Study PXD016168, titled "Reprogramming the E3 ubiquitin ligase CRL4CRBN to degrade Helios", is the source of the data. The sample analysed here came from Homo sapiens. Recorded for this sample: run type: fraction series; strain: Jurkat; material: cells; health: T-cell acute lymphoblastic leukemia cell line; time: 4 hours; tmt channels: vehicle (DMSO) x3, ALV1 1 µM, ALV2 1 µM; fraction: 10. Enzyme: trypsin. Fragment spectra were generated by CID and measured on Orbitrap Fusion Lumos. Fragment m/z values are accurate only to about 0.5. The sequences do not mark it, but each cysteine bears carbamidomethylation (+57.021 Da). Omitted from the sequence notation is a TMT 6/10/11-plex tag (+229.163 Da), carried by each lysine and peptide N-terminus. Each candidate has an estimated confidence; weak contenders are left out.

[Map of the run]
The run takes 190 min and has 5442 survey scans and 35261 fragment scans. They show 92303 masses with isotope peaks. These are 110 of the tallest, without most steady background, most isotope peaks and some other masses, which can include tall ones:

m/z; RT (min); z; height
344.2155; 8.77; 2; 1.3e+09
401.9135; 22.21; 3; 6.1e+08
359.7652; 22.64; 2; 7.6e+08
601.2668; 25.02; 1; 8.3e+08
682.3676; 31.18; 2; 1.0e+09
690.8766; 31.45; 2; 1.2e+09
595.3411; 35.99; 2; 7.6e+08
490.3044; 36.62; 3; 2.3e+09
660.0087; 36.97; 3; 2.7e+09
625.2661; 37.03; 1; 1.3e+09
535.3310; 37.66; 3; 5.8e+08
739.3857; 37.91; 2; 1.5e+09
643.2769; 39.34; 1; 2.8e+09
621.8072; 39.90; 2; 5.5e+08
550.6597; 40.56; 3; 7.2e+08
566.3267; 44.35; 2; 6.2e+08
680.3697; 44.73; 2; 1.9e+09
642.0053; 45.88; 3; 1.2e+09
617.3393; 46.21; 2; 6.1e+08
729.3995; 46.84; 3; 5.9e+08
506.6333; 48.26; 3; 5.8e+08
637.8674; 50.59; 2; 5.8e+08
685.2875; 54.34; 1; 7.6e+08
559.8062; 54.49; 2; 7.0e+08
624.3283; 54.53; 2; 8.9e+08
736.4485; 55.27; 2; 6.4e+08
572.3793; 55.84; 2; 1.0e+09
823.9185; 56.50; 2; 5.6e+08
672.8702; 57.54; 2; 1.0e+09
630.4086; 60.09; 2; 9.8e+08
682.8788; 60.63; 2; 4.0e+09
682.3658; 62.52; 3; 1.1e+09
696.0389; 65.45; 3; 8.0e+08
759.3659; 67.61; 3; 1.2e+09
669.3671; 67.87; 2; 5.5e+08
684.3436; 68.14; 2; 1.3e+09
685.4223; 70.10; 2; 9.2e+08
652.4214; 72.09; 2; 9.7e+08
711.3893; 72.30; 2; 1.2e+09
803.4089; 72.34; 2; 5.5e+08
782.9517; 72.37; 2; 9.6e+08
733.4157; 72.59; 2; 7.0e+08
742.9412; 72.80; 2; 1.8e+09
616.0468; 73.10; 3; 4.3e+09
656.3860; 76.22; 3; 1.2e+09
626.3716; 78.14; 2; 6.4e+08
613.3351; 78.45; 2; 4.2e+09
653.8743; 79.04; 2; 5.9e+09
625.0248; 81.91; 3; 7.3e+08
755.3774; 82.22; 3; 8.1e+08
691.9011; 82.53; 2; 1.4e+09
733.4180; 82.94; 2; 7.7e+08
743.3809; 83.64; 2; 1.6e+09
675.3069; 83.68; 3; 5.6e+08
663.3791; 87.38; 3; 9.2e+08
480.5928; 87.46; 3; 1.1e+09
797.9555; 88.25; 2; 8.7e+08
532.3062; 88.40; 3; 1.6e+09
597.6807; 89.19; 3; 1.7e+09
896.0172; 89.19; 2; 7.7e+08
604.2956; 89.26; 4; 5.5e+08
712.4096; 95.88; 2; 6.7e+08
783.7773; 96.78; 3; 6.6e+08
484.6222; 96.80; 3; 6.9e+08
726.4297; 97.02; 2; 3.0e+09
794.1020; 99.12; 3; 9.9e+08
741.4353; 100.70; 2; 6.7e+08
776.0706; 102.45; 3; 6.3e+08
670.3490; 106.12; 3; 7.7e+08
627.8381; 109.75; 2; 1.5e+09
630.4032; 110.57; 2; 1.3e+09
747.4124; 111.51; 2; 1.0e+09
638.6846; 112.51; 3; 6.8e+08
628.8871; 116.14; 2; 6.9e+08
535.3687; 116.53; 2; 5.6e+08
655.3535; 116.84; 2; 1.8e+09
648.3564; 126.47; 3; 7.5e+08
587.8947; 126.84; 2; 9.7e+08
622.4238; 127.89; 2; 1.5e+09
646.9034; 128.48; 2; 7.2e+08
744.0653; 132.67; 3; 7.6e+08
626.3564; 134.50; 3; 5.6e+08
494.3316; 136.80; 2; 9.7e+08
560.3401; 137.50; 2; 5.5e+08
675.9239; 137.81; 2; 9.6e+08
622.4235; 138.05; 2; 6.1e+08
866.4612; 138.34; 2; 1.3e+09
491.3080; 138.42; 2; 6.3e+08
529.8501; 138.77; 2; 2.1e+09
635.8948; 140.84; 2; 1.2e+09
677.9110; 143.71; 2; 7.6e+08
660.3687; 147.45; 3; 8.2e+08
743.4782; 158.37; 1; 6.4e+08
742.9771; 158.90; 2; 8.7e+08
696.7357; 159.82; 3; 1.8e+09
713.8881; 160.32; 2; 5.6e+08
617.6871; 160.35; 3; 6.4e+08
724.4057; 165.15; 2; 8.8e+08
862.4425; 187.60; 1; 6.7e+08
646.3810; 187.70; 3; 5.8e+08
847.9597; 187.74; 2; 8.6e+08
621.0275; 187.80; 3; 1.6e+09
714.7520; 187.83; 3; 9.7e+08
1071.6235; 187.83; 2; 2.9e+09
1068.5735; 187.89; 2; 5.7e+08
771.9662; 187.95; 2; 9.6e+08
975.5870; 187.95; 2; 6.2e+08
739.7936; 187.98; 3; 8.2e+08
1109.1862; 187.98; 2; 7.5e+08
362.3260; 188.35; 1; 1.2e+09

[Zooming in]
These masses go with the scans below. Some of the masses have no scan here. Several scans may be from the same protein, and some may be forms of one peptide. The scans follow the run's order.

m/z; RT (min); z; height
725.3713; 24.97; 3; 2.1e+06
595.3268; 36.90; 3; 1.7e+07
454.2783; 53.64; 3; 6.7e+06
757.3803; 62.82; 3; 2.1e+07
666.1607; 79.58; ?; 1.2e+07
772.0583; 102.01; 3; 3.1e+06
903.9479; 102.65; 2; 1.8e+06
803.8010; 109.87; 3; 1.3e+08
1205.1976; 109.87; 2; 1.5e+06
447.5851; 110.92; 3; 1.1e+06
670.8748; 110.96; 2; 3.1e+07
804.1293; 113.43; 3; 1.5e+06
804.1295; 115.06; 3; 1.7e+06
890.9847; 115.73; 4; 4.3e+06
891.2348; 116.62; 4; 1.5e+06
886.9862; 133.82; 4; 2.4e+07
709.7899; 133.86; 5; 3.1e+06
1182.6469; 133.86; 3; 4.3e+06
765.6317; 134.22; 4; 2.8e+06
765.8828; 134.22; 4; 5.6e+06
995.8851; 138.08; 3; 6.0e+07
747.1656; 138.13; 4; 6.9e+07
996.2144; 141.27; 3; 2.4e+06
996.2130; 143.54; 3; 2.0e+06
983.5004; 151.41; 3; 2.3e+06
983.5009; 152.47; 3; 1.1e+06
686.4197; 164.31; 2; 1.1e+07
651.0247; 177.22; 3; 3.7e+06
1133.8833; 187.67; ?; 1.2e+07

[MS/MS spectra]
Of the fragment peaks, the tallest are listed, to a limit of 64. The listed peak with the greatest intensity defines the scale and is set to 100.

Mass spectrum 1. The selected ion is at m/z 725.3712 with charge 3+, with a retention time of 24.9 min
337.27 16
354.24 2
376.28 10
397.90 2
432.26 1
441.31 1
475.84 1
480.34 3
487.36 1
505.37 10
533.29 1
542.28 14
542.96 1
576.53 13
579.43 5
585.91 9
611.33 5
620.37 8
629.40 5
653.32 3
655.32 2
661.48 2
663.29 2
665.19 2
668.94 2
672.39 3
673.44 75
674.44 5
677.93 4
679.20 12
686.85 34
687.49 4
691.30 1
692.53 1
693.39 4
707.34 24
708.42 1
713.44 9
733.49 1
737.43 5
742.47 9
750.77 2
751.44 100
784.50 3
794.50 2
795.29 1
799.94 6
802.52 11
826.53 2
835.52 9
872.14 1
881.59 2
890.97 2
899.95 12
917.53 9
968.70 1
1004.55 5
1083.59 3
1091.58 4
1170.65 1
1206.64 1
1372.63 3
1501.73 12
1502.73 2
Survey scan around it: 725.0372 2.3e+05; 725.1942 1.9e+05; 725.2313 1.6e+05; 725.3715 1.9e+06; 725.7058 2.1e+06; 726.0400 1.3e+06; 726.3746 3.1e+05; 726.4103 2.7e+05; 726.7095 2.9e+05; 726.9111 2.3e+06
Ion assignments: 376.28 = y1 +K, 505.37 = y2 +E, 576.53 = y3 +A, 673.44 = y4 +P, 337.27 = y4(2+), 802.52 = y5 +E, 917.53 = y6 +D, 1004.55 = y7 +S, 1091.58 = y8 +S, 1206.64 = y9 +D, 611.33 = y15(3+), 480.34 = b2 +IH, 579.43 = b3 +V, 707.34 = b4 +Q, 354.24 = b4(2+), 794.50 = b5 +S, 881.59 = b6 +S, 1083.59 = b8 +SD, 542.28 = b8(2+), 1170.65 = b9 +S, 585.91 = b9(2+), 629.40 = b10(2+) +S, 1372.63 = b11 +D, 686.85 = b11(2+), 1501.73 = b12 +E, 751.44 = b12(2+), 799.94 = b13(2+) +P, 835.52 = b14(2+) +A, 899.95 = b15(2+) +E, 784.50 = y5-H2O, 620.37 = b10-H2O(2+), 677.93 = b11-H2O(2+), 742.47 = b12-H2O(2+), 674.44 = y4 iso1, 708.42 = b4 iso1, 1502.73 = b12 iso1
Best candidate: IHVQSSSDSSDEPAEK 99%

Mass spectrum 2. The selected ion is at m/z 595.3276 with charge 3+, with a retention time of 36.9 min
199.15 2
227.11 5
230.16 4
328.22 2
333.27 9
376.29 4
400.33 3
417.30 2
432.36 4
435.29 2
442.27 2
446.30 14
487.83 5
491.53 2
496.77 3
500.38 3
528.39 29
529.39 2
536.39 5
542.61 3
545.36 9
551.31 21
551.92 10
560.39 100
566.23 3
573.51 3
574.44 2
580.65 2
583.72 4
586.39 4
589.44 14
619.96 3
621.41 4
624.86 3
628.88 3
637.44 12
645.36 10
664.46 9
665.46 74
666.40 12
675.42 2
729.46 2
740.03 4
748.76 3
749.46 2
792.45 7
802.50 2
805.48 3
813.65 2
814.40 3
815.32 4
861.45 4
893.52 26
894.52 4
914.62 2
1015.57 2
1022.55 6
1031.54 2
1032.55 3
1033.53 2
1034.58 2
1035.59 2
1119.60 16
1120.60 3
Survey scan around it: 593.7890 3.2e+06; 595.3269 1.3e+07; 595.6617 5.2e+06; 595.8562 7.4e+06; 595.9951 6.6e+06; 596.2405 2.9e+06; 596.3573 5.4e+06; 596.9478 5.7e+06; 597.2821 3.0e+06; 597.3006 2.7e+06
Ion assignments: 435.29 = y3 +FIR, 536.39 = y4 +T, 664.46 = y5 +Q, 792.45 = y6 +Q, 893.52 = y7 +T, 1022.55 = y8 +E, 1119.60 = y9 +P, 560.39 = y9(2+), 628.88 = y10(2+) +H, 400.33 = b2 +GL, 528.39 = b3 +Q, 665.46 = b4 +H, 446.30 = b6(2+) +PE, 496.77 = b7(2+) +T, 624.86 = b9(2+) +QQ, 805.48 = b12(2+) +TFI, 417.30 = y3-H2O, 551.31 = y9-H2O(2+), 500.38 = a3, 637.44 = a4, 589.44 = prec-H2O(3+), 529.39 = b3 iso1, 666.40 = b4 iso1, 894.52 = y7 iso1
Best candidate: GLQHPETQQTFIR 99%

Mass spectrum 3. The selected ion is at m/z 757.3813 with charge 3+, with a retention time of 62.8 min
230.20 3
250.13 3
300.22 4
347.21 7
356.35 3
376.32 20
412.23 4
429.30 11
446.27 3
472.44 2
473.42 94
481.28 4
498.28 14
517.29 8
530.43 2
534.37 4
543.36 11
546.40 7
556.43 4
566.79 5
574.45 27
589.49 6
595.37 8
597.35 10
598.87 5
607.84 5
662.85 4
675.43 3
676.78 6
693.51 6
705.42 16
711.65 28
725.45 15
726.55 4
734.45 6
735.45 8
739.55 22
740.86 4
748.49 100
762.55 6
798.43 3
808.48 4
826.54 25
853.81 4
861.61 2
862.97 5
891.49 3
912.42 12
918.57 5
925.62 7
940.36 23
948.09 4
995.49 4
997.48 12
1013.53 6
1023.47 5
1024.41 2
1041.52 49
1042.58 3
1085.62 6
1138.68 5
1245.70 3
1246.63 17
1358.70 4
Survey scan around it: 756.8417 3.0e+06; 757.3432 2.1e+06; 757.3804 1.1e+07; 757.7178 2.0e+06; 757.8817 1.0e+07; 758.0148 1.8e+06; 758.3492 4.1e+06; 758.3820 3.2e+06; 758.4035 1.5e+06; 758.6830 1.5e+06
Ion assignments: 376.32 = y1 +K, 546.40 = y3 +GL, 675.43 = y4 +E, 762.55 = y5 +S, 861.61 = y6 +V, 1138.68 = y9 +GYG, 517.29 = b7(2+), 566.79 = b8(2+) +V, 595.37 = b9(2+) +G, 705.42 = b11(2+) +YG, 798.43 = b13(2+) +VS, 862.97 = b14(2+) +E, 948.09 = b16(2+) +GL
Best candidate: DGSYHEDVGYGVSEGLK 90%

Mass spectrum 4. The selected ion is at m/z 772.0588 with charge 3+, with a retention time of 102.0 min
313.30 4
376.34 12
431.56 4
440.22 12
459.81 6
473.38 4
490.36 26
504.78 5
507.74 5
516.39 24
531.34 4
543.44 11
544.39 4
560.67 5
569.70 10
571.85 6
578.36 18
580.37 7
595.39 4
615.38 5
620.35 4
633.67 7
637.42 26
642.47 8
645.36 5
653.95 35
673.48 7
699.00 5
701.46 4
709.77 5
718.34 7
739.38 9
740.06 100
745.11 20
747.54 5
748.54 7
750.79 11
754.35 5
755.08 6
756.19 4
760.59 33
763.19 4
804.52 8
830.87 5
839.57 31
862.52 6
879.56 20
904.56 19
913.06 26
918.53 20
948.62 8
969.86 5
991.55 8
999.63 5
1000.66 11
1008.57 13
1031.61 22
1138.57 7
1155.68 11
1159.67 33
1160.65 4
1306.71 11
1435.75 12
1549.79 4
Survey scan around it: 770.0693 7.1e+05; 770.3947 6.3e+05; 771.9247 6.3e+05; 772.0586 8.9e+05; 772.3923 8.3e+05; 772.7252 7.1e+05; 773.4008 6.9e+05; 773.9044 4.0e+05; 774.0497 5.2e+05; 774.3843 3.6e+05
Ion assignments: 376.34 = y1 +K, 490.36 = y2 +N, 637.42 = y3 +M(+15.99), 879.56 = y5 +NQ, 440.22 = y5(2+), 1008.57 = y6 +E, 504.78 = y6(2+), 1155.68 = y7 +F, 578.36 = y7(2+), 642.47 = y8(2+) +Q, 699.00 = y9(2+) +L, 673.48 = b4, 804.52 = b5 +M, 918.53 = b6 +N, 1031.61 = b7 +L, 516.39 = b7(2+), 1159.67 = b8 +Q, 580.37 = b8(2+), 1306.71 = b9 +F, 653.95 = b9(2+), 1435.75 = b10 +E, 718.34 = b10(2+), 1549.79 = b11 +N, 839.57 = b12(2+) +Q, 913.06 = b13(2+) +M(+15.99), 473.38 = y2-NH3, 620.35 = y3-NH3, 748.54 = y4-NH3, 862.52 = y5-NH3, 991.55 = y6-NH3, 1138.57 = y7-NH3, 531.34 = a3, 1160.65 = b8 iso1
Best candidate: ISENMNLQFENQM(+15.99)NK 99%

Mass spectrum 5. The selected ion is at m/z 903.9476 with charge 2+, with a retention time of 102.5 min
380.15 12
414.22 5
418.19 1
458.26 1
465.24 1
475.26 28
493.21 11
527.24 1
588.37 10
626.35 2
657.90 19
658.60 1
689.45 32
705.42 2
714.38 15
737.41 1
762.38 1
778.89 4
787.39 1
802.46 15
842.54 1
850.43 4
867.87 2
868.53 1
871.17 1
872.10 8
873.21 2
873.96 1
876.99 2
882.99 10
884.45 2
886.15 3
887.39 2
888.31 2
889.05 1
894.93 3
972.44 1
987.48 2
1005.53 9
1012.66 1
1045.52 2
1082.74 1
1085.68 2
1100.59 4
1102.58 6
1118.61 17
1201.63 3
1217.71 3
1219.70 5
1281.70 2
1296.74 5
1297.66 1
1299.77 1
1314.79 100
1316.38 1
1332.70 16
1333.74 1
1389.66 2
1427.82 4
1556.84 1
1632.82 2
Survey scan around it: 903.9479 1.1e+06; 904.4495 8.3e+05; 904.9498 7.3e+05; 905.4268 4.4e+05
Ion assignments: -
Best candidate: unidentified

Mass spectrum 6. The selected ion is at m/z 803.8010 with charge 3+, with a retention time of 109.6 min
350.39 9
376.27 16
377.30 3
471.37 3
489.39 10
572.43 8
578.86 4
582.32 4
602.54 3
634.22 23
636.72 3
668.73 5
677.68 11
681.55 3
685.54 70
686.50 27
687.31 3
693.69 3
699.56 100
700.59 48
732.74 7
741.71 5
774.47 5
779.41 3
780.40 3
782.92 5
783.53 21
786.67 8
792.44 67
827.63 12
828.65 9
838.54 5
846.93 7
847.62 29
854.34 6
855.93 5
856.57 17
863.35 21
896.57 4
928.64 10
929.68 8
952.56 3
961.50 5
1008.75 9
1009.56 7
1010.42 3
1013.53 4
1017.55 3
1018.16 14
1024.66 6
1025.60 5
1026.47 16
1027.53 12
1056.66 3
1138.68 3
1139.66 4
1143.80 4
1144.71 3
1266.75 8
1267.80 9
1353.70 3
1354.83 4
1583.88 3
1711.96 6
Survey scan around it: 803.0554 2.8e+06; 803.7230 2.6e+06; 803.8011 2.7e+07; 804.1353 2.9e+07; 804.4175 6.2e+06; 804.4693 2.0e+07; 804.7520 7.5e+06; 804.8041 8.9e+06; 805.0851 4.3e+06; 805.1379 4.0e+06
Ion assignments: 376.27 = y1 +K, 489.39 = y2 +L, 602.54 = y3 +L, 699.56 = y4 +P, 350.39 = y4(2+), 827.63 = y5 +Q, 928.64 = y6 +T, 1056.66 = y7 +Q, 1143.80 = y8 +S, 636.72 = y9(2+) +Q, 693.69 = y10(2+) +N, 863.35 = y13(2+) +PNQ, 685.54 = b4, 896.57 = b6 +PN, 1024.66 = b7 +Q, 1138.68 = b8 +N, 1266.75 = b9 +Q, 634.22 = b9(2+), 1353.70 = b10 +S, 677.68 = b10(2+), 855.93 = b13(2+) +QTQ, 1017.55 = b16(2+) +PLL, 681.55 = y4-H2O, 782.92 = b12-H2O(2+), 1008.75 = b16-H2O(2+), 572.43 = b3 or y8(2+), 377.30 = y1 iso1, 686.50 = b4 iso1, 700.59 = y4 iso1, 1025.60 = b7 iso1, 1144.71 = y8 iso1
Best candidate: IQTLPNQNQSQTQPLLK 99%

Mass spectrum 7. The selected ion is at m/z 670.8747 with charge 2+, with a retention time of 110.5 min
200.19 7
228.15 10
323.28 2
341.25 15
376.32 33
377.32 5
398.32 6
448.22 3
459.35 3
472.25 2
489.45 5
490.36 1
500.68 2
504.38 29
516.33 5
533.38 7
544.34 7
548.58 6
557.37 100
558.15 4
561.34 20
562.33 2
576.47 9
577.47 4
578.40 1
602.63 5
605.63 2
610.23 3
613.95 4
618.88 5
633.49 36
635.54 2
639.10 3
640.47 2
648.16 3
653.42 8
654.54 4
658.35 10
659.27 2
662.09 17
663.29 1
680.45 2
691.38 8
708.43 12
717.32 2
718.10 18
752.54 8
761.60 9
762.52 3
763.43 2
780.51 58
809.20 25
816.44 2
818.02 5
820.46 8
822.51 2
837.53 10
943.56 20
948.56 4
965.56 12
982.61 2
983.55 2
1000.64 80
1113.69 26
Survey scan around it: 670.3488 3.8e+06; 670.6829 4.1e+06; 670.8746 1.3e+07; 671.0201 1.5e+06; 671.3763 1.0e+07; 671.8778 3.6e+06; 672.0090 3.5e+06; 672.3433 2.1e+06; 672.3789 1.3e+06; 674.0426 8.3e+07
Ion assignments: 376.32 = y1 +K, 504.38 = y2 +Q, 561.34 = y3 +G, 377.32 = b1 +M(+15.99), 448.22 = b2 +A, 576.47 = b3 +Q, 780.51 = b5 +FG, 837.53 = b6 +G, 965.56 = b7 +Q, 544.34 = y3-NH3, 820.46 = b6-NH3, 948.56 = b7-NH3, 752.54 = a5, 662.09 = prec-H2O(2+), 562.33 = y3 iso1, 577.47 = b3 iso1
Best candidate: M(+15.99)AQFGGQK 90%; M(+15.99)AQGFGQK 5%
The order of two neighbouring residues is in doubt.

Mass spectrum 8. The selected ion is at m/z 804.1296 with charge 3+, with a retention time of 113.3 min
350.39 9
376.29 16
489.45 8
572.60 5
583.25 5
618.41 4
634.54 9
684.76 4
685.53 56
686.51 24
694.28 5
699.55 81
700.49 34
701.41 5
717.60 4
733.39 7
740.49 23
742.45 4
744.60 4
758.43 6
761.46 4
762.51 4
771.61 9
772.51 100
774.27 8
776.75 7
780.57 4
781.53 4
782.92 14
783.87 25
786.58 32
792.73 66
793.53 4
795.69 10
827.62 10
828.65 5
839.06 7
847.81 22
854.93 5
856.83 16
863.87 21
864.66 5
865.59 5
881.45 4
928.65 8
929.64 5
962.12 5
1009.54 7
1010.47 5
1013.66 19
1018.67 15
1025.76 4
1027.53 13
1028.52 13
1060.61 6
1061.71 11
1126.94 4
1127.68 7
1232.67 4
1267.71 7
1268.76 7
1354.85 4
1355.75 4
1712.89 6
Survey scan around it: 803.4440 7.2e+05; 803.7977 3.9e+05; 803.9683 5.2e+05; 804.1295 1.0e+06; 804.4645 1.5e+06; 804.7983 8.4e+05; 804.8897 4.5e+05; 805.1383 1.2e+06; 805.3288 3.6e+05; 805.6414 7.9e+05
Ion assignments: 376.29 = y1 +K, 489.45 = y2 +L, 699.55 = y4 +PL, 350.39 = y4(2+), 827.62 = y5 +Q, 928.65 = y6 +T, 863.87 = y13(2+), 685.53 = b4, 1267.71 = b9, 634.54 = b9(2+), 1354.85 = b10 +S, 792.73 = b12(2+) +QT, 856.83 = b13(2+) +Q, 783.87 = b12-H2O(2+) or b12-NH3(2+), 686.51 = b4 iso1, 700.49 = y4 iso1, 828.65 = y5 iso1, 929.64 = y6 iso1, 1268.76 = b9 iso1, 1355.75 = b10 iso1
Best candidate: IQTLPN(+0.98)QNQSQTQPLLK 50%; IQTLPNQ(+0.98)NQSQTQPLLK 20%; IQTLPNQN(+0.98)QSQTQPLLK 15%; IQTLPNQNQ(+0.98)SQTQPLLK 5%
Positional isomers that this scan does not fully resolve.

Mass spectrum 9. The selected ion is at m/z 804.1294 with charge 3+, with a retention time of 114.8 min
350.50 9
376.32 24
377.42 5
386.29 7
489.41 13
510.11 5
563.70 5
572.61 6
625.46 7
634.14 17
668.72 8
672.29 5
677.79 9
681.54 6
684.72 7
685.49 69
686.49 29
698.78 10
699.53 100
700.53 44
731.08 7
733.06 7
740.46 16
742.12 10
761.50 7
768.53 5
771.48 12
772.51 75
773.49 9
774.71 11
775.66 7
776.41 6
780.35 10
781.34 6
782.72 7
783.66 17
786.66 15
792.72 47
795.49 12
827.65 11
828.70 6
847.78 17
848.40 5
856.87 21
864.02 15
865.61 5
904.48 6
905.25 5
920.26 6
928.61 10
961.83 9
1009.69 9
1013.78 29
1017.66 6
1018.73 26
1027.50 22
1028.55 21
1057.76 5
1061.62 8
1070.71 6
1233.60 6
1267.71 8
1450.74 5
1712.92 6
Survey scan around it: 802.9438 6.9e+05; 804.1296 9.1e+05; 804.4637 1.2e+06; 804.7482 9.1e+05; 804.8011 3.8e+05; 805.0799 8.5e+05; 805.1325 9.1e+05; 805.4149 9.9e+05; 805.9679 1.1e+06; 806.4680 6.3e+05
Ion assignments: 376.32 = y1 +K, 489.41 = y2 +L, 699.53 = y4 +PL, 350.50 = y4(2+), 827.65 = y5 +Q, 928.61 = y6 +T, 572.61 = y8(2+) +SQ, 920.26 = y14(2+), 685.49 = b4, 1267.71 = b9, 634.14 = b9(2+), 677.79 = b10(2+) +S, 742.12 = b11(2+) +Q, 792.72 = b12(2+) +T, 856.87 = b13(2+) +Q, 681.54 = y4-H2O, 625.46 = b9-H2O(2+), 733.06 = b11-H2O(2+), 783.66 = b12-H2O(2+), 847.78 = b13-H2O(2+), 961.83 = b15(2+) or y15-H2O(2+), 377.42 = y1 iso1, 686.49 = b4 iso1, 700.53 = y4 iso1, 828.70 = y5 iso1
Best candidate: IQTLPNQN(+0.98)QSQTQPLLK 40%; IQTLPN(+0.98)QNQSQTQPLLK 25%; IQTLPNQNQ(+0.98)SQTQPLLK 15%; IQTLPNQ(+0.98)NQSQTQPLLK 10%
Positional isomers that this scan does not fully resolve.

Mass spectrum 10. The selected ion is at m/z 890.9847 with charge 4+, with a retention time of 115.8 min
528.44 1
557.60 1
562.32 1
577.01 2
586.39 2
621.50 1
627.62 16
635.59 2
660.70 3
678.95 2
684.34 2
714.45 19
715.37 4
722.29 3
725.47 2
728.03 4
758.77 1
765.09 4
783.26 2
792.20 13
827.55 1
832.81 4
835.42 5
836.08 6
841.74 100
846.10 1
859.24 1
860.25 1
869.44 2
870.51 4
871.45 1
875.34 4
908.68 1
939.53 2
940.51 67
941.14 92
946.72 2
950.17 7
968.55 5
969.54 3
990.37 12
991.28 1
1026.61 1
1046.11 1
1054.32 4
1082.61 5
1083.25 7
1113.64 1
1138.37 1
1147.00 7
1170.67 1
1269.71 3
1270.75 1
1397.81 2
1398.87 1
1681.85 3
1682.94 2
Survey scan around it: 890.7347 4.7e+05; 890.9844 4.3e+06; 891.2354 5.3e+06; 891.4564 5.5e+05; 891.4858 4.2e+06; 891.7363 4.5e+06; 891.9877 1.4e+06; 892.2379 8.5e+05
Ion assignments: 835.42 = y12(2+), 940.51 = y14(2+) +PI, 627.62 = y14(3+), 660.70 = y15(3+) +V, 1054.32 = y16(2+) +Q, 1082.61 = y17(2+) +G, 722.29 = y17(3+), 1147.00 = y18(2+) +Q, 765.09 = y18(3+), 950.17 = y24(3+), 714.45 = b4, 939.53 = b6 +PQ, 1269.71 = b10, 1681.85 = b14, 841.74 = b14(2+), 990.37 = y15(2+) or b17(2+), 715.37 = b4 iso1, 1270.75 = b10 iso1, 1682.94 = b14 iso1
Best candidate: ENLQPQSSGVQGQVPISPEPLQRPEM(+15.99)LK 99%

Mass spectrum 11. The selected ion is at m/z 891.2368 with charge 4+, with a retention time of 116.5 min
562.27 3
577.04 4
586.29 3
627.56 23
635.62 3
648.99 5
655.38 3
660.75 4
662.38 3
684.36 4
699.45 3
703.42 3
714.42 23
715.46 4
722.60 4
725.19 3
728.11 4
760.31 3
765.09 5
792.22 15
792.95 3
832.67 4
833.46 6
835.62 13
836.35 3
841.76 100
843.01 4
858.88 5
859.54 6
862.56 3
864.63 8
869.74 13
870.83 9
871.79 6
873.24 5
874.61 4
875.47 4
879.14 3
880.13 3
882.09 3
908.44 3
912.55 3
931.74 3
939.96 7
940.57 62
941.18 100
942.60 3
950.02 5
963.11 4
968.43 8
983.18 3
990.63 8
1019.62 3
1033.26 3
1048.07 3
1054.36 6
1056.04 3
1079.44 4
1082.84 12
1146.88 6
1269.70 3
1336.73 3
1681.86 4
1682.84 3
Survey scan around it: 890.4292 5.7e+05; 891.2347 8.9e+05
Ion assignments: 862.56 = y5, 835.62 = y12(2+), 940.57 = y14(2+) +PI, 627.56 = y14(3+), 1054.36 = y16(2+) +QV, 1082.84 = y17(2+) +G, 586.29 = b3 +ENL, 714.42 = b4 +Q, 1269.70 = b10, 1681.86 = b14, 841.76 = b14(2+), 715.46 = b4 iso1, 1682.84 = b14 iso1
Best candidate: ENLQPQSSGVQGQVPISPEPLQRPEM(+15.99)LK as its M+1 isotope 90%

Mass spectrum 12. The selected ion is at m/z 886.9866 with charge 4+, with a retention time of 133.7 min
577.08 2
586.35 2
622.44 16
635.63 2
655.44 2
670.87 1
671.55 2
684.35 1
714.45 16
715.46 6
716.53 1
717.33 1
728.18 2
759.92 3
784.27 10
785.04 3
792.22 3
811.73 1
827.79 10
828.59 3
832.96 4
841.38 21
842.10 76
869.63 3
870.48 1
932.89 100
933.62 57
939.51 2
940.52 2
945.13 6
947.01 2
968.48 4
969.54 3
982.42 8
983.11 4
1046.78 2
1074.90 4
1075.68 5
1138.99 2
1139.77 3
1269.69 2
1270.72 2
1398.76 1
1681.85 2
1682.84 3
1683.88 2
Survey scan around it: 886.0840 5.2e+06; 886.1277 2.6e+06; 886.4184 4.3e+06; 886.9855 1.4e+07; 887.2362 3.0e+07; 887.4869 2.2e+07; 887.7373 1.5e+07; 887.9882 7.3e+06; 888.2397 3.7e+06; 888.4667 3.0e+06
Against scan 10, this peptide measures about 15.99 Da lighter. The peaks in common include that scan's b4, b6, b10, b14 and b14(2+). Moved by the same mass, divided by the ion's charge: scan 10's y12(2+) to 827.79, y14(2+) to 932.89, y17(2+) to 1074.90.
Ion assignments: 784.27 = y11(2+), 827.79 = y12(2+) +S, 932.89 = y14(2+) +PI, 982.42 = y15(2+) +V, 1074.90 = y17(2+) +GQ, 869.63 = y22(3+), 586.35 = b3 +ENL, 714.45 = b4 +Q, 939.51 = b6 +PQ, 1269.69 = b10, 1681.85 = b14, 841.38 = b14(2+), 622.44 = y8(2+) or y14(3+), 715.46 = b4 iso1, 1270.72 = b10 iso1
Best candidate: ENLQPQSSGVQGQVPISPEPLQRPEMLK 99%

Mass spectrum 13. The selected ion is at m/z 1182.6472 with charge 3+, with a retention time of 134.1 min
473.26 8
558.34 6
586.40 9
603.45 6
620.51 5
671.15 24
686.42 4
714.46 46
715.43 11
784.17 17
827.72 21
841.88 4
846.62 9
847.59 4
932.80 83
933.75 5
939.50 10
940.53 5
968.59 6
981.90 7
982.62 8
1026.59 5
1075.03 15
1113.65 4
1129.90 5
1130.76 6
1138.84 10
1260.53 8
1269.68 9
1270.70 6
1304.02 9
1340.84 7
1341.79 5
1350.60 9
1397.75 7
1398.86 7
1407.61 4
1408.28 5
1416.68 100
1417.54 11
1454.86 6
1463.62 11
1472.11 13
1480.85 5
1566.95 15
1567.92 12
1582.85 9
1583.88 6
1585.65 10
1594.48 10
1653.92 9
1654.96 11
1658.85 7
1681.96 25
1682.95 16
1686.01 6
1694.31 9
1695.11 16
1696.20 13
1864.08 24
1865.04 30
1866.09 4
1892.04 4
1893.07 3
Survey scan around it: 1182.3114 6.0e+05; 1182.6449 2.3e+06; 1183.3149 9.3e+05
Ion assignments: 620.51 = y3 +MLK, 846.62 = y5 +PE, 1130.76 = y7 +QR, 1340.84 = y9 +PL, 671.15 = y9(2+), 1566.95 = y11 +PE, 784.17 = y11(2+), 1653.92 = y12 +S, 827.72 = y12(2+), 1864.08 = y14 +PI, 932.80 = y14(2+), 1075.03 = y17(2+) +GQV, 1138.84 = y18(2+) +Q, 1260.53 = y21(2+) +SGV, 1304.02 = y22(2+) +S, 1416.68 = y24(2+) +PQ, 473.26 = b2 +EN, 586.40 = b3 +L, 714.46 = b4 +Q, 939.50 = b6 +PQ, 1026.59 = b7 +S, 1113.65 = b8 +S, 1269.68 = b10 +GV, 1397.75 = b11 +Q, 1454.86 = b12 +G, 1582.85 = b13 +Q, 1681.96 = b14 +V, 1892.04 = b16 +PI, 1350.60 = b23(2+), 1463.62 = b25(2+) +PE, 1585.65 = b27(2+) +ML, 603.45 = y3-NH3, 1129.90 = y18-H2O(2+), 558.34 = a3, 686.42 = a4, 715.43 = b4 iso1, 847.59 = y5 iso1, 940.53 = b6 iso1, 1270.70 = b10 iso1, 1341.79 = y9 iso1, 1567.92 = y11 iso1, 1583.88 = b13 iso1, 1654.96 = y12 iso1, 1682.95 = b14 iso1, 1865.04 = y14 iso1, 1893.07 = b16 iso1
Best candidate: ENLQPQSSGVQGQVPISPEPLQRPEMLK as its M+1 isotope 80%; ENLQPQSSGVQGQ(+0.98)VPISPEPLQRPEMLK 15%
Deamidation and a 13C precursor both add about 1 Da.

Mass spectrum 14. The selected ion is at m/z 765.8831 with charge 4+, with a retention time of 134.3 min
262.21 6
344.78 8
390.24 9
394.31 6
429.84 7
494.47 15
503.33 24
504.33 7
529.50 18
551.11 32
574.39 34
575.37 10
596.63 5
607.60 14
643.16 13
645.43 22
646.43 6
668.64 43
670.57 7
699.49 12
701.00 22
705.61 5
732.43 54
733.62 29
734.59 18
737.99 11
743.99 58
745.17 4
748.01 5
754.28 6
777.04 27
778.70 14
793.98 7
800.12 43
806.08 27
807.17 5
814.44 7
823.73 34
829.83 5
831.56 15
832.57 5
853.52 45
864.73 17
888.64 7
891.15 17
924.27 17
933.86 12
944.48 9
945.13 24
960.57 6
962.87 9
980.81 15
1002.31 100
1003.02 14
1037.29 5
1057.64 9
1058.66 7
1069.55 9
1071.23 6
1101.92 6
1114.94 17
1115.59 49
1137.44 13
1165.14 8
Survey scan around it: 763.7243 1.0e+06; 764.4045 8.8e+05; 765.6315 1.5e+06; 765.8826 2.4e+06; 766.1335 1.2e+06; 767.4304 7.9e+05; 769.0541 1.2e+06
Ion assignments: 262.21 = y2 +SR, 390.24 = y3 +Q, 503.33 = y4 +L, 574.39 = y5 +A, 645.43 = y6 +A, 732.43 = y7 +S, 831.56 = y8 +V, 960.57 = y9 +E, 1057.64 = y10 +P, 529.50 = y10(2+), 888.64 = y16(2+), 924.27 = y17(2+) +A, 980.81 = y18(2+) +L, 1037.29 = y19(2+) +L, 1137.44 = y21(2+) +AE, 344.78 = b4(2+), 394.31 = b5(2+) +V, 429.84 = b6(2+) +A, 494.47 = b7(2+) +E, 551.11 = b8(2+) +L, 607.60 = b9(2+) +L, 643.16 = b10(2+) +A, 778.70 = b12(2+) +DR, 864.73 = b14(2+) +GD, 944.48 = b15(2+) +C, 1002.31 = b16(2+) +D, 668.64 = b16(3+), 1114.94 = b18(2+) +PE, 777.04 = b19(3+) +V, 806.08 = b20(3+) +S, 853.52 = b22(3+) +AA, 891.15 = b23(3+) +L, 814.44 = y8-NH3, 743.99 = b18(3+) or y14-H2O(2+), 504.33 = y4 iso1, 575.37 = y5 iso1, 646.43 = y6 iso1, 733.62 = y7 iso1, 832.57 = y8 iso1, 1058.66 = y10 iso1
Best candidate: SFSHVAELLADRGDCDPEVSAALQSR as its M+1 isotope 99%

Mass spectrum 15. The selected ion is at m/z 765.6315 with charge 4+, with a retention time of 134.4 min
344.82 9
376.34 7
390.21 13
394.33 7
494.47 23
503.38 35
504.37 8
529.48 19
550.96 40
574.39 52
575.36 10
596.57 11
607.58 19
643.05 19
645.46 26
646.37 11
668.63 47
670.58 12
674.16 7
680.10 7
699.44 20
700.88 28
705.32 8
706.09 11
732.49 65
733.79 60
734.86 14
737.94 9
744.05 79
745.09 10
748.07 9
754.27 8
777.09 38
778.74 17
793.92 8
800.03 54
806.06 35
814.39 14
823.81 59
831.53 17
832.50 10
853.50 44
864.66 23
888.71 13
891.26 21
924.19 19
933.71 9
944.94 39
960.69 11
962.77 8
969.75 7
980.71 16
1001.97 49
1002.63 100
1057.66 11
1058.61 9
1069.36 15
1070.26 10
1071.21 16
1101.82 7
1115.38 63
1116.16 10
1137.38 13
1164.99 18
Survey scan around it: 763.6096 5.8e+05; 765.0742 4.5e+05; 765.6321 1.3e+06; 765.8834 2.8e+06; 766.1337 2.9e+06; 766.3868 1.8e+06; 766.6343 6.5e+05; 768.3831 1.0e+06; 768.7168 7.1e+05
Ion assignments: 390.21 = y3 +QSR, 503.38 = y4 +L, 574.39 = y5 +A, 645.46 = y6 +A, 732.49 = y7 +S, 831.53 = y8 +V, 960.69 = y9 +E, 1057.66 = y10 +P, 529.48 = y10(2+), 888.71 = y16(2+), 924.19 = y17(2+) +A, 980.71 = y18(2+) +L, 1101.82 = y20(2+) +EL, 1137.38 = y21(2+) +A, 344.82 = b4(2+), 394.33 = b5(2+) +V, 494.47 = b7(2+) +AE, 550.96 = b8(2+) +L, 607.58 = b9(2+) +L, 643.05 = b10(2+) +A, 778.74 = b12(2+) +DR, 864.66 = b14(2+) +GD, 944.94 = b15(2+) +C, 1001.97 = b16(2+) +D, 668.63 = b16(3+), 1115.38 = b18(2+) +PE, 777.09 = b19(3+) +V, 806.06 = b20(3+) +S, 853.50 = b22(3+) +AA, 744.05 = b18(3+) or y14-H2O(2+), 504.37 = y4 iso1, 575.36 = y5 iso1, 646.37 = y6 iso1, 832.50 = y8 iso1, 1058.61 = y10 iso1
Best candidate: SFSHVAELLADRGDCDPEVSAALQSR 99%

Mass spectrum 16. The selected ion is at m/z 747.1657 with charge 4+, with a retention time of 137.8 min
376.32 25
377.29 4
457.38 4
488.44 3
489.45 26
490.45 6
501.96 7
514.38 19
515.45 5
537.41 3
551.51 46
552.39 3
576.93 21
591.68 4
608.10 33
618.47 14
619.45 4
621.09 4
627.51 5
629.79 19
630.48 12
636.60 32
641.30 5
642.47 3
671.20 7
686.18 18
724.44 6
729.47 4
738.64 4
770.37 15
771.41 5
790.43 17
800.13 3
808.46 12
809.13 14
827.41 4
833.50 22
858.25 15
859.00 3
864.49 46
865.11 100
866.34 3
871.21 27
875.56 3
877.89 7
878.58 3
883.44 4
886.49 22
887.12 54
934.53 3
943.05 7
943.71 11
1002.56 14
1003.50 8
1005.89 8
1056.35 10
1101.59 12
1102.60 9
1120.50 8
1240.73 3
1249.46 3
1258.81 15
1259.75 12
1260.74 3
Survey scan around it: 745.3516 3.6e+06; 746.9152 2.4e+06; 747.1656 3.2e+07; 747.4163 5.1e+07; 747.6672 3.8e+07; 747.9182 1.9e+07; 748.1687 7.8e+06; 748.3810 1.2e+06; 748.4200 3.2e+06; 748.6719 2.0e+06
Ion assignments: 376.32 = y1 +K, 489.45 = y2 +L, 618.47 = y3 +E, 875.56 = y5 +QE, 1258.81 = y9, 808.46 = y10(2+) +K, 858.25 = y11(2+) +V, 886.49 = y12(2+) +G, 943.05 = y13(2+) +L, 724.44 = b4, 1002.56 = b6 +YD, 1101.59 = b7 +V, 551.51 = b7(2+), 608.10 = b8(2+) +L, 636.60 = b9(2+) +G, 686.18 = b10(2+) +V, 864.49 = b11(2+) +K, 1056.35 = b15(2+), 1120.50 = b16(2+) +Q, 729.47 = y4-H2O, 377.29 = y1 iso1, 490.45 = y2 iso1, 619.45 = y3 iso1, 1003.50 = b6 iso1, 1102.60 = b7 iso1, 1259.75 = y9 iso1
Best candidate: ETTYYDVLGVKPNATQEELK 99%

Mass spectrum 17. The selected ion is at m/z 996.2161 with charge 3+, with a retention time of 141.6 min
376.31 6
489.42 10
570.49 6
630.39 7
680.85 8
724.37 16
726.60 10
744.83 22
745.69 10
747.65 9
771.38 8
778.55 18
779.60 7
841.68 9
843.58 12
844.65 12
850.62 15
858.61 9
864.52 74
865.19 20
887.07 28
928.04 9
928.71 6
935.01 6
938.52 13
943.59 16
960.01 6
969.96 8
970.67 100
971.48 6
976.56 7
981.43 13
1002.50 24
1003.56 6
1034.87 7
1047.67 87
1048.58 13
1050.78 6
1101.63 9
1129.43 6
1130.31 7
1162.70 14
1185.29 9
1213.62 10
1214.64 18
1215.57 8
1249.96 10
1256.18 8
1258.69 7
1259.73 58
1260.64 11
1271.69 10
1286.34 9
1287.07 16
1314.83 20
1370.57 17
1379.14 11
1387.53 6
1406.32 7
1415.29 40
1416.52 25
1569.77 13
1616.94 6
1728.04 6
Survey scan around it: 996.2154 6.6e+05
Against scan 16, the neutral mass is about 0.99 Da heavier. Shared peaks include scan 16's b4, b6, b7, b11(2+), y1, y2 and y11(2+).
Ion assignments: 376.31 = y1 +K, 489.42 = y2 +L, 976.56 = y6, 1047.67 = y7 +A, 1162.70 = y8 +N(+0.98), 1259.73 = y9 +P, 630.39 = y9(2+), 1616.94 = y10 +K, 858.61 = y11(2+) +V, 887.07 = y12(2+) +G, 943.59 = y13(2+) +L, 1050.78 = y15(2+) +DV, 1213.62 = y17(2+) +YY, 1314.83 = y19(2+) +TT, 724.37 = b4, 1002.50 = b6 +YD, 1101.63 = b7 +V, 1214.64 = b8 +L, 1271.69 = b9 +G, 1728.04 = b11 +VK, 864.52 = b11(2+), 970.67 = b13(2+) +PN(+0.98), 1185.29 = b17(2+), 1249.96 = b18(2+) +E, 1003.56 = b6 iso1, 1048.58 = y7 iso1, 1215.57 = b8 iso1, 1260.64 = y9 iso1
Best candidate: ETTYYDVLGVKPN(+0.98)ATQEELK 95%

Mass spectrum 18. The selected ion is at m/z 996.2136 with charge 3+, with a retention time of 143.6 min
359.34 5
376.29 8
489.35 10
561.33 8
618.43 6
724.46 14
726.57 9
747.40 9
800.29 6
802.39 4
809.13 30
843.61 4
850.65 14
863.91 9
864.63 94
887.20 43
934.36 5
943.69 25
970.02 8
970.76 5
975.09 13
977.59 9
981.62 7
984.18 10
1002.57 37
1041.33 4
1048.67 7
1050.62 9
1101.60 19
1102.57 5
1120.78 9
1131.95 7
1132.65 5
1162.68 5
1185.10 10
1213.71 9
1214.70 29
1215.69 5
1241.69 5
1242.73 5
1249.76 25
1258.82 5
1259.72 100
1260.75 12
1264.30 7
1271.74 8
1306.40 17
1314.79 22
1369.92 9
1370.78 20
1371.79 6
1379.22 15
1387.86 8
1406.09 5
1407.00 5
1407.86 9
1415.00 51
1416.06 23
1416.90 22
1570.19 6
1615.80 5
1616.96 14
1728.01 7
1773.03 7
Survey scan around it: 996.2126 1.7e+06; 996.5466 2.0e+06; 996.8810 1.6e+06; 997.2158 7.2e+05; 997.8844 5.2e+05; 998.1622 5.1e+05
The same precursor as scan 17, but 2 min later. A modification may sit on another residue here, which would move the fragments between the two sites. The peaks in common include scan 17's y8, y9, y10, y12(2+), y13(2+), y15(2+), y17(2+) and y19(2+).
Ion assignments: 376.29 = y1 +K, 618.43 = y3 +EL, 747.40 = y4 +E, 977.59 = y6 +TQ(+0.98), 1048.67 = y7 +A, 1162.68 = y8 +N, 1259.72 = y9 +P, 1616.96 = y10 +K, 809.13 = y10(2+), 1773.03 = y12 +GV, 887.20 = y12(2+), 943.69 = y13(2+) +L, 1050.62 = y15(2+) +DV, 1213.71 = y17(2+) +YY, 1264.30 = y18(2+) +T, 1314.79 = y19(2+) +T, 561.33 = b3 +ETT, 724.46 = b4 +Y, 1002.57 = b6 +YD, 1101.60 = b7 +V, 1214.70 = b8 +L, 1271.74 = b9 +G, 1370.78 = b10 +V, 1728.01 = b11 +K, 864.63 = b11(2+), 970.02 = b13(2+) +PN, 1120.78 = b16(2+) +ATQ(+0.98), 1185.10 = b17(2+) +E, 1249.76 = b18(2+) +E, 1306.40 = b19(2+) +L, 1241.69 = y9-H2O, 984.18 = y14-H2O(2+), 489.35 = y2 or y6(2+), 1102.57 = b7 iso1, 1215.69 = b8 iso1, 1260.75 = y9 iso1, 1371.79 = b10 iso1
Best candidate: ETTYYDVLGVKPNATQ(+0.98)EELK 95%

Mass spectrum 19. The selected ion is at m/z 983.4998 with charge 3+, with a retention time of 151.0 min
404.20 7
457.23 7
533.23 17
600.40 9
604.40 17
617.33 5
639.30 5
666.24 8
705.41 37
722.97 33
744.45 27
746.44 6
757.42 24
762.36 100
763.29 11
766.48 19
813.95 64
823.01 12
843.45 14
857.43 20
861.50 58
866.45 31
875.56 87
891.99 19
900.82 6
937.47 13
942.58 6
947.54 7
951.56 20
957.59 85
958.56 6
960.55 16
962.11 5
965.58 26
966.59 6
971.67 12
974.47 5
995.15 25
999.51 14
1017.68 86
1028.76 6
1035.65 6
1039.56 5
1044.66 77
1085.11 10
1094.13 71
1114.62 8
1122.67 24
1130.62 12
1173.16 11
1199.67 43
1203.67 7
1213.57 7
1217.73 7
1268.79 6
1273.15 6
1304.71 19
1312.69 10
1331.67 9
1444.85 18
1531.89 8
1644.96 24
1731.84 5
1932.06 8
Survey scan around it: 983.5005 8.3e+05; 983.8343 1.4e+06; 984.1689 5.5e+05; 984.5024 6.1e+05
Ion assignments: 404.20 = y3 +DNR, 533.23 = y4 +E, 604.40 = y5 +A, 705.41 = y6 +T, 762.36 = y7 +G, 861.50 = y8 +V, 960.55 = y9 +V, 1017.68 = y10 +G, 1130.62 = y11 +I, 1217.73 = y12 +S, 1304.71 = y13 +S, 746.44 = b6, 875.56 = b7 +E, 1203.67 = b10 +PCA, 1331.67 = b11 +Q, 1444.85 = b12 +L, 722.97 = b12(2+), 1531.89 = b13 +S, 766.48 = b13(2+), 1644.96 = b14 +I, 823.01 = b14(2+), 1731.84 = b15 +S, 866.45 = b15(2+), 1932.06 = b17 +SI, 995.15 = b18(2+) +G, 1044.66 = b19(2+) +V, 1094.13 = b20(2+) +V, 1122.67 = b21(2+) +G, 1173.16 = b22(2+) +T, 1273.15 = b24(2+) +AE, 843.45 = y8-H2O, 942.58 = y9-H2O, 999.51 = y10-H2O, 1028.76 = y20-H2O(2+), 1114.62 = b9-H2O, 757.42 = b13-H2O(2+), 813.95 = b14-H2O(2+), 957.59 = b17-H2O(2+), 1035.65 = b19-H2O(2+), 1085.11 = b20-H2O(2+), 857.43 = b15-H2O(2+) or b7-H2O, 1199.67 = b23-H2O(2+) or y12-H2O, 763.29 = y7 iso1
Best candidate: ALSGSTEPCAQLSISSIGVVGTAEDNR 99%

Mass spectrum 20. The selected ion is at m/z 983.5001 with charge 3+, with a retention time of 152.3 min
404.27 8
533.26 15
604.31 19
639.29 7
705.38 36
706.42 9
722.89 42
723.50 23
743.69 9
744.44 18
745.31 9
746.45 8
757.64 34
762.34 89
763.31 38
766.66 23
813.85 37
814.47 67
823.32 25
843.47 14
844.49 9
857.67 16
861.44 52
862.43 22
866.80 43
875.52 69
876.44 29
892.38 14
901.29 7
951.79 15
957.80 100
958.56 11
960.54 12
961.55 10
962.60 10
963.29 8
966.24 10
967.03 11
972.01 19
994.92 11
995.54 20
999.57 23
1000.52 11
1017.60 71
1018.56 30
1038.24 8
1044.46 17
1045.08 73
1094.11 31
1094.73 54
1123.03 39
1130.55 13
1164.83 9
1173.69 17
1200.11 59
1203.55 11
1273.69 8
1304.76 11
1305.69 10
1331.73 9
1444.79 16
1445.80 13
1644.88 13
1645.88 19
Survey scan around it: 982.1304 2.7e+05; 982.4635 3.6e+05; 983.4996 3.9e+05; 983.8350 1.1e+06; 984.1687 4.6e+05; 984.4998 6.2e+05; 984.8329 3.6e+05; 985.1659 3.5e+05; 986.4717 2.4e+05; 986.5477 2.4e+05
The same precursor as scan 19. Recurring here: scan 19's y5, y6, y7, y8, y9, y10, y11 and y13.
Ion assignments: 404.27 = y3 +DNR, 533.26 = y4 +E, 604.31 = y5 +A, 705.38 = y6 +T, 762.34 = y7 +G, 861.44 = y8 +V, 960.54 = y9 +V, 1017.60 = y10 +G, 1130.55 = y11 +I, 1304.76 = y13 +SS, 746.45 = b6, 875.52 = b7 +E, 1203.55 = b10 +PCA, 1331.73 = b11 +Q, 1444.79 = b12 +L, 722.89 = b12(2+), 766.66 = b13(2+) +S, 1644.88 = b14 +I, 823.32 = b14(2+), 866.80 = b15(2+) +S, 994.92 = b18(2+) +SIG, 1044.46 = b19(2+) +V, 1094.11 = b20(2+) +V, 1123.03 = b21(2+) +G, 843.47 = y8-H2O, 999.57 = y10-H2O, 757.64 = b13-H2O(2+), 857.67 = b15-H2O(2+), 901.29 = b16-H2O(2+), 957.80 = b17-H2O(2+), 706.42 = y6 iso1, 763.31 = y7 iso1, 844.49 = y8-H2O iso1, 862.43 = y8 iso1, 876.44 = b7 iso1, 1018.56 = y10 iso1, 1305.69 = y13 iso1, 1445.80 = b12 iso1
Best candidate: ALSGSTEPCAQLSISSIGVVGTAEDNR 99%

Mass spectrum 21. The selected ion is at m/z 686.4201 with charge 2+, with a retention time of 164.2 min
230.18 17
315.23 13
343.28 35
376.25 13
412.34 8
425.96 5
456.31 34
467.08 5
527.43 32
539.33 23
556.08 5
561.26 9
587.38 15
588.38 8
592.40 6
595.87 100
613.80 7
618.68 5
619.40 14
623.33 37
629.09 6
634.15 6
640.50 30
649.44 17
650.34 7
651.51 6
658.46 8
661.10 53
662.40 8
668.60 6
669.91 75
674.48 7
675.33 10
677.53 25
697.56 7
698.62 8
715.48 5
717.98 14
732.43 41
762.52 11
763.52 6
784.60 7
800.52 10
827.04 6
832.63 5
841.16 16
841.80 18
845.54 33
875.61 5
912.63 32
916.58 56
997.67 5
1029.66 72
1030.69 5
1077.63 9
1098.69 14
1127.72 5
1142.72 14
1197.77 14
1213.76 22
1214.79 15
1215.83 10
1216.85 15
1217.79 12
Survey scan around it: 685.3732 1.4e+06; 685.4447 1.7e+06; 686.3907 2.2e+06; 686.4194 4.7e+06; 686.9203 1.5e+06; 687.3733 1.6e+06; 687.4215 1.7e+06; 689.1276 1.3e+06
Ion assignments: 588.38 = y5, 675.33 = y6 +S, 732.43 = y7 +G, 845.54 = y8 +L, 916.58 = y9 +A, 1029.66 = y10 +L, 343.28 = b1 +L, 456.31 = b2 +L, 527.43 = b3 +A, 640.50 = b4 +L, 697.56 = b5 +G, 784.60 = b6 +S, 912.63 = b8 +GA, 1098.69 = b9 +W, 1197.77 = b10 +V, 658.46 = y6-NH3, 715.48 = y7-NH3, 315.23 = a1, 677.53 = prec-H2O(2+), 1030.69 = y10 iso1
Best candidate: LLALGSGAWVR 99%

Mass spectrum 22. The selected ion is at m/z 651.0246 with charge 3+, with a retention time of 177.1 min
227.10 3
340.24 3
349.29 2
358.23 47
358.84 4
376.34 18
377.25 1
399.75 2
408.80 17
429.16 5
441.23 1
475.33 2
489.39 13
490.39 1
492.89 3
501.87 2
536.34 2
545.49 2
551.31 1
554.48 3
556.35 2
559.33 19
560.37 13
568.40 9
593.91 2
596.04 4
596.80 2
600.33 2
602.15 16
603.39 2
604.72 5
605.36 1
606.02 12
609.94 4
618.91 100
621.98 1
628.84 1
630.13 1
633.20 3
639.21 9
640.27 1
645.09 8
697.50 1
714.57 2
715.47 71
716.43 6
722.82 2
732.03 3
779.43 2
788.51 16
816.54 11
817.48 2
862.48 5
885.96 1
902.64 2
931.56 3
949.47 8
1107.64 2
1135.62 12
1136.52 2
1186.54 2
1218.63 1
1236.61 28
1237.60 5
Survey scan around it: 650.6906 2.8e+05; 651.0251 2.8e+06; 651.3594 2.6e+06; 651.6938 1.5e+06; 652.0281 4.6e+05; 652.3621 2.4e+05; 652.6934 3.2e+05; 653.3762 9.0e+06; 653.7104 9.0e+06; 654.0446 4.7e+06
Ion assignments: 376.34 = y1 +K, 489.39 = y2 +L, 715.47 = y4 +PE, 816.54 = y5 +T, 408.80 = y5(2+), 501.87 = y6(2+) +W, 545.49 = y7(2+) +S, 862.48 = b5, 949.47 = b6 +S, 475.33 = b6(2+), 1135.62 = b7 +W, 568.40 = b7(2+), 1236.61 = b8 +T, 618.91 = b8(2+), 600.33 = y3-H2O, 492.89 = y6-H2O(2+), 536.34 = y7-H2O(2+), 593.91 = y8-H2O(2+), 931.56 = b6-H2O, 559.33 = b7-H2O(2+), 609.94 = b8-H2O(2+), 358.23 = y4(2+) or y1-H2O, 645.09 = prec-H2O(3+), 377.25 = y1 iso1, 490.39 = y2 iso1, 716.43 = y4 iso1, 817.48 = y5 iso1, 1136.52 = b7 iso1, 1237.60 = b8 iso1
Best candidate: ELFQDSWTPELK 99%

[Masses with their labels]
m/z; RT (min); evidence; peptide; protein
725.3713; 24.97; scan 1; IHVQSSSDSSDEPAEK; ARB2A
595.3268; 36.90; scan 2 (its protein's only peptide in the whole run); GLQHPETQQTFIR; TMCO6 (rests on one peptide)
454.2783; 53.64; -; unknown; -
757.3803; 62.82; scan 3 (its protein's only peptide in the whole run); DGSYHEDVGYGVSEGLK; RAD52 (rests on one peptide)
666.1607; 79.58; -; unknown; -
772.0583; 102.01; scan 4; ISENMNLQFENQM(+15.99)NK; CCAR1
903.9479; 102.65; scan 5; unknown; -
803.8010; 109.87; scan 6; IQTLPNQNQSQTQPLLK; CCAR1
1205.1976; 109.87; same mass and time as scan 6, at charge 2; IQTLPNQNQSQTQPLLK; CCAR1
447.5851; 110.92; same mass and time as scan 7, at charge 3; M(+15.99)AQFGGQK; CCAR1
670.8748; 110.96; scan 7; M(+15.99)AQFGGQK; CCAR1
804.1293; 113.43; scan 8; IQTLPN(+0.98)QNQSQTQPLLK (site uncertain); CCAR1
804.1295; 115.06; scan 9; IQTLPNQN(+0.98)QSQTQPLLK (site uncertain); CCAR1
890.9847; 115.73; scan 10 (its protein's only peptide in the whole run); ENLQPQSSGVQGQVPISPEPLQRPEM(+15.99)LK; CUEDC2 (rests on one peptide)
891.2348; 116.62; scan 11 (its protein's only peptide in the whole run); ENLQPQSSGVQGQVPISPEPLQRPEM(+15.99)LK as its M+1 isotope; CUEDC2 (rests on one peptide)
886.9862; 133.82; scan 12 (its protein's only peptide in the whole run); ENLQPQSSGVQGQVPISPEPLQRPEMLK; CUEDC2 (rests on one peptide)
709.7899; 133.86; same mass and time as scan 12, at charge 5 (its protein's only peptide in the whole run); ENLQPQSSGVQGQVPISPEPLQRPEMLK; CUEDC2 (rests on one peptide)
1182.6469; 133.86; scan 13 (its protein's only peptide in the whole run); ENLQPQSSGVQGQVPISPEPLQRPEMLK as its M+1 isotope (uncertain); CUEDC2 (rests on one peptide)
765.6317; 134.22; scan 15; SFSHVAELLADRGDCDPEVSAALQSR; FANCA
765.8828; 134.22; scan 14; SFSHVAELLADRGDCDPEVSAALQSR as its M+1 isotope; FANCA
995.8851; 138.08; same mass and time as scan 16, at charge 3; ETTYYDVLGVKPNATQEELK; DNAJA1
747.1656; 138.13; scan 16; ETTYYDVLGVKPNATQEELK; DNAJA1
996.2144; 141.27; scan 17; ETTYYDVLGVKPN(+0.98)ATQEELK; DNAJA1
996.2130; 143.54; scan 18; ETTYYDVLGVKPNATQ(+0.98)EELK; DNAJA1
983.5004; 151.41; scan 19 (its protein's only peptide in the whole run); ALSGSTEPCAQLSISSIGVVGTAEDNR; DDT (or a close relative) (rests on one peptide)
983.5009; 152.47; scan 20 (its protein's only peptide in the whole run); ALSGSTEPCAQLSISSIGVVGTAEDNR; DDT (or a close relative) (rests on one peptide)
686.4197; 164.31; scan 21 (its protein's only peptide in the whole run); LLALGSGAWVR; PEX6 (rests on one peptide)
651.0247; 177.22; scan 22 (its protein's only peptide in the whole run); ELFQDSWTPELK; ARMC9 (rests on one peptide)
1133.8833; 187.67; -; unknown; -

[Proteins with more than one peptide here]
- Scans 4, 6, 7, 8 and 9: 3 peptides of Cell division cycle and apoptosis regulator protein 1 (CCAR1, Q8IX12). These scans cover residues 1-8, 205-221 and 1099-1113 of its 1150 residues.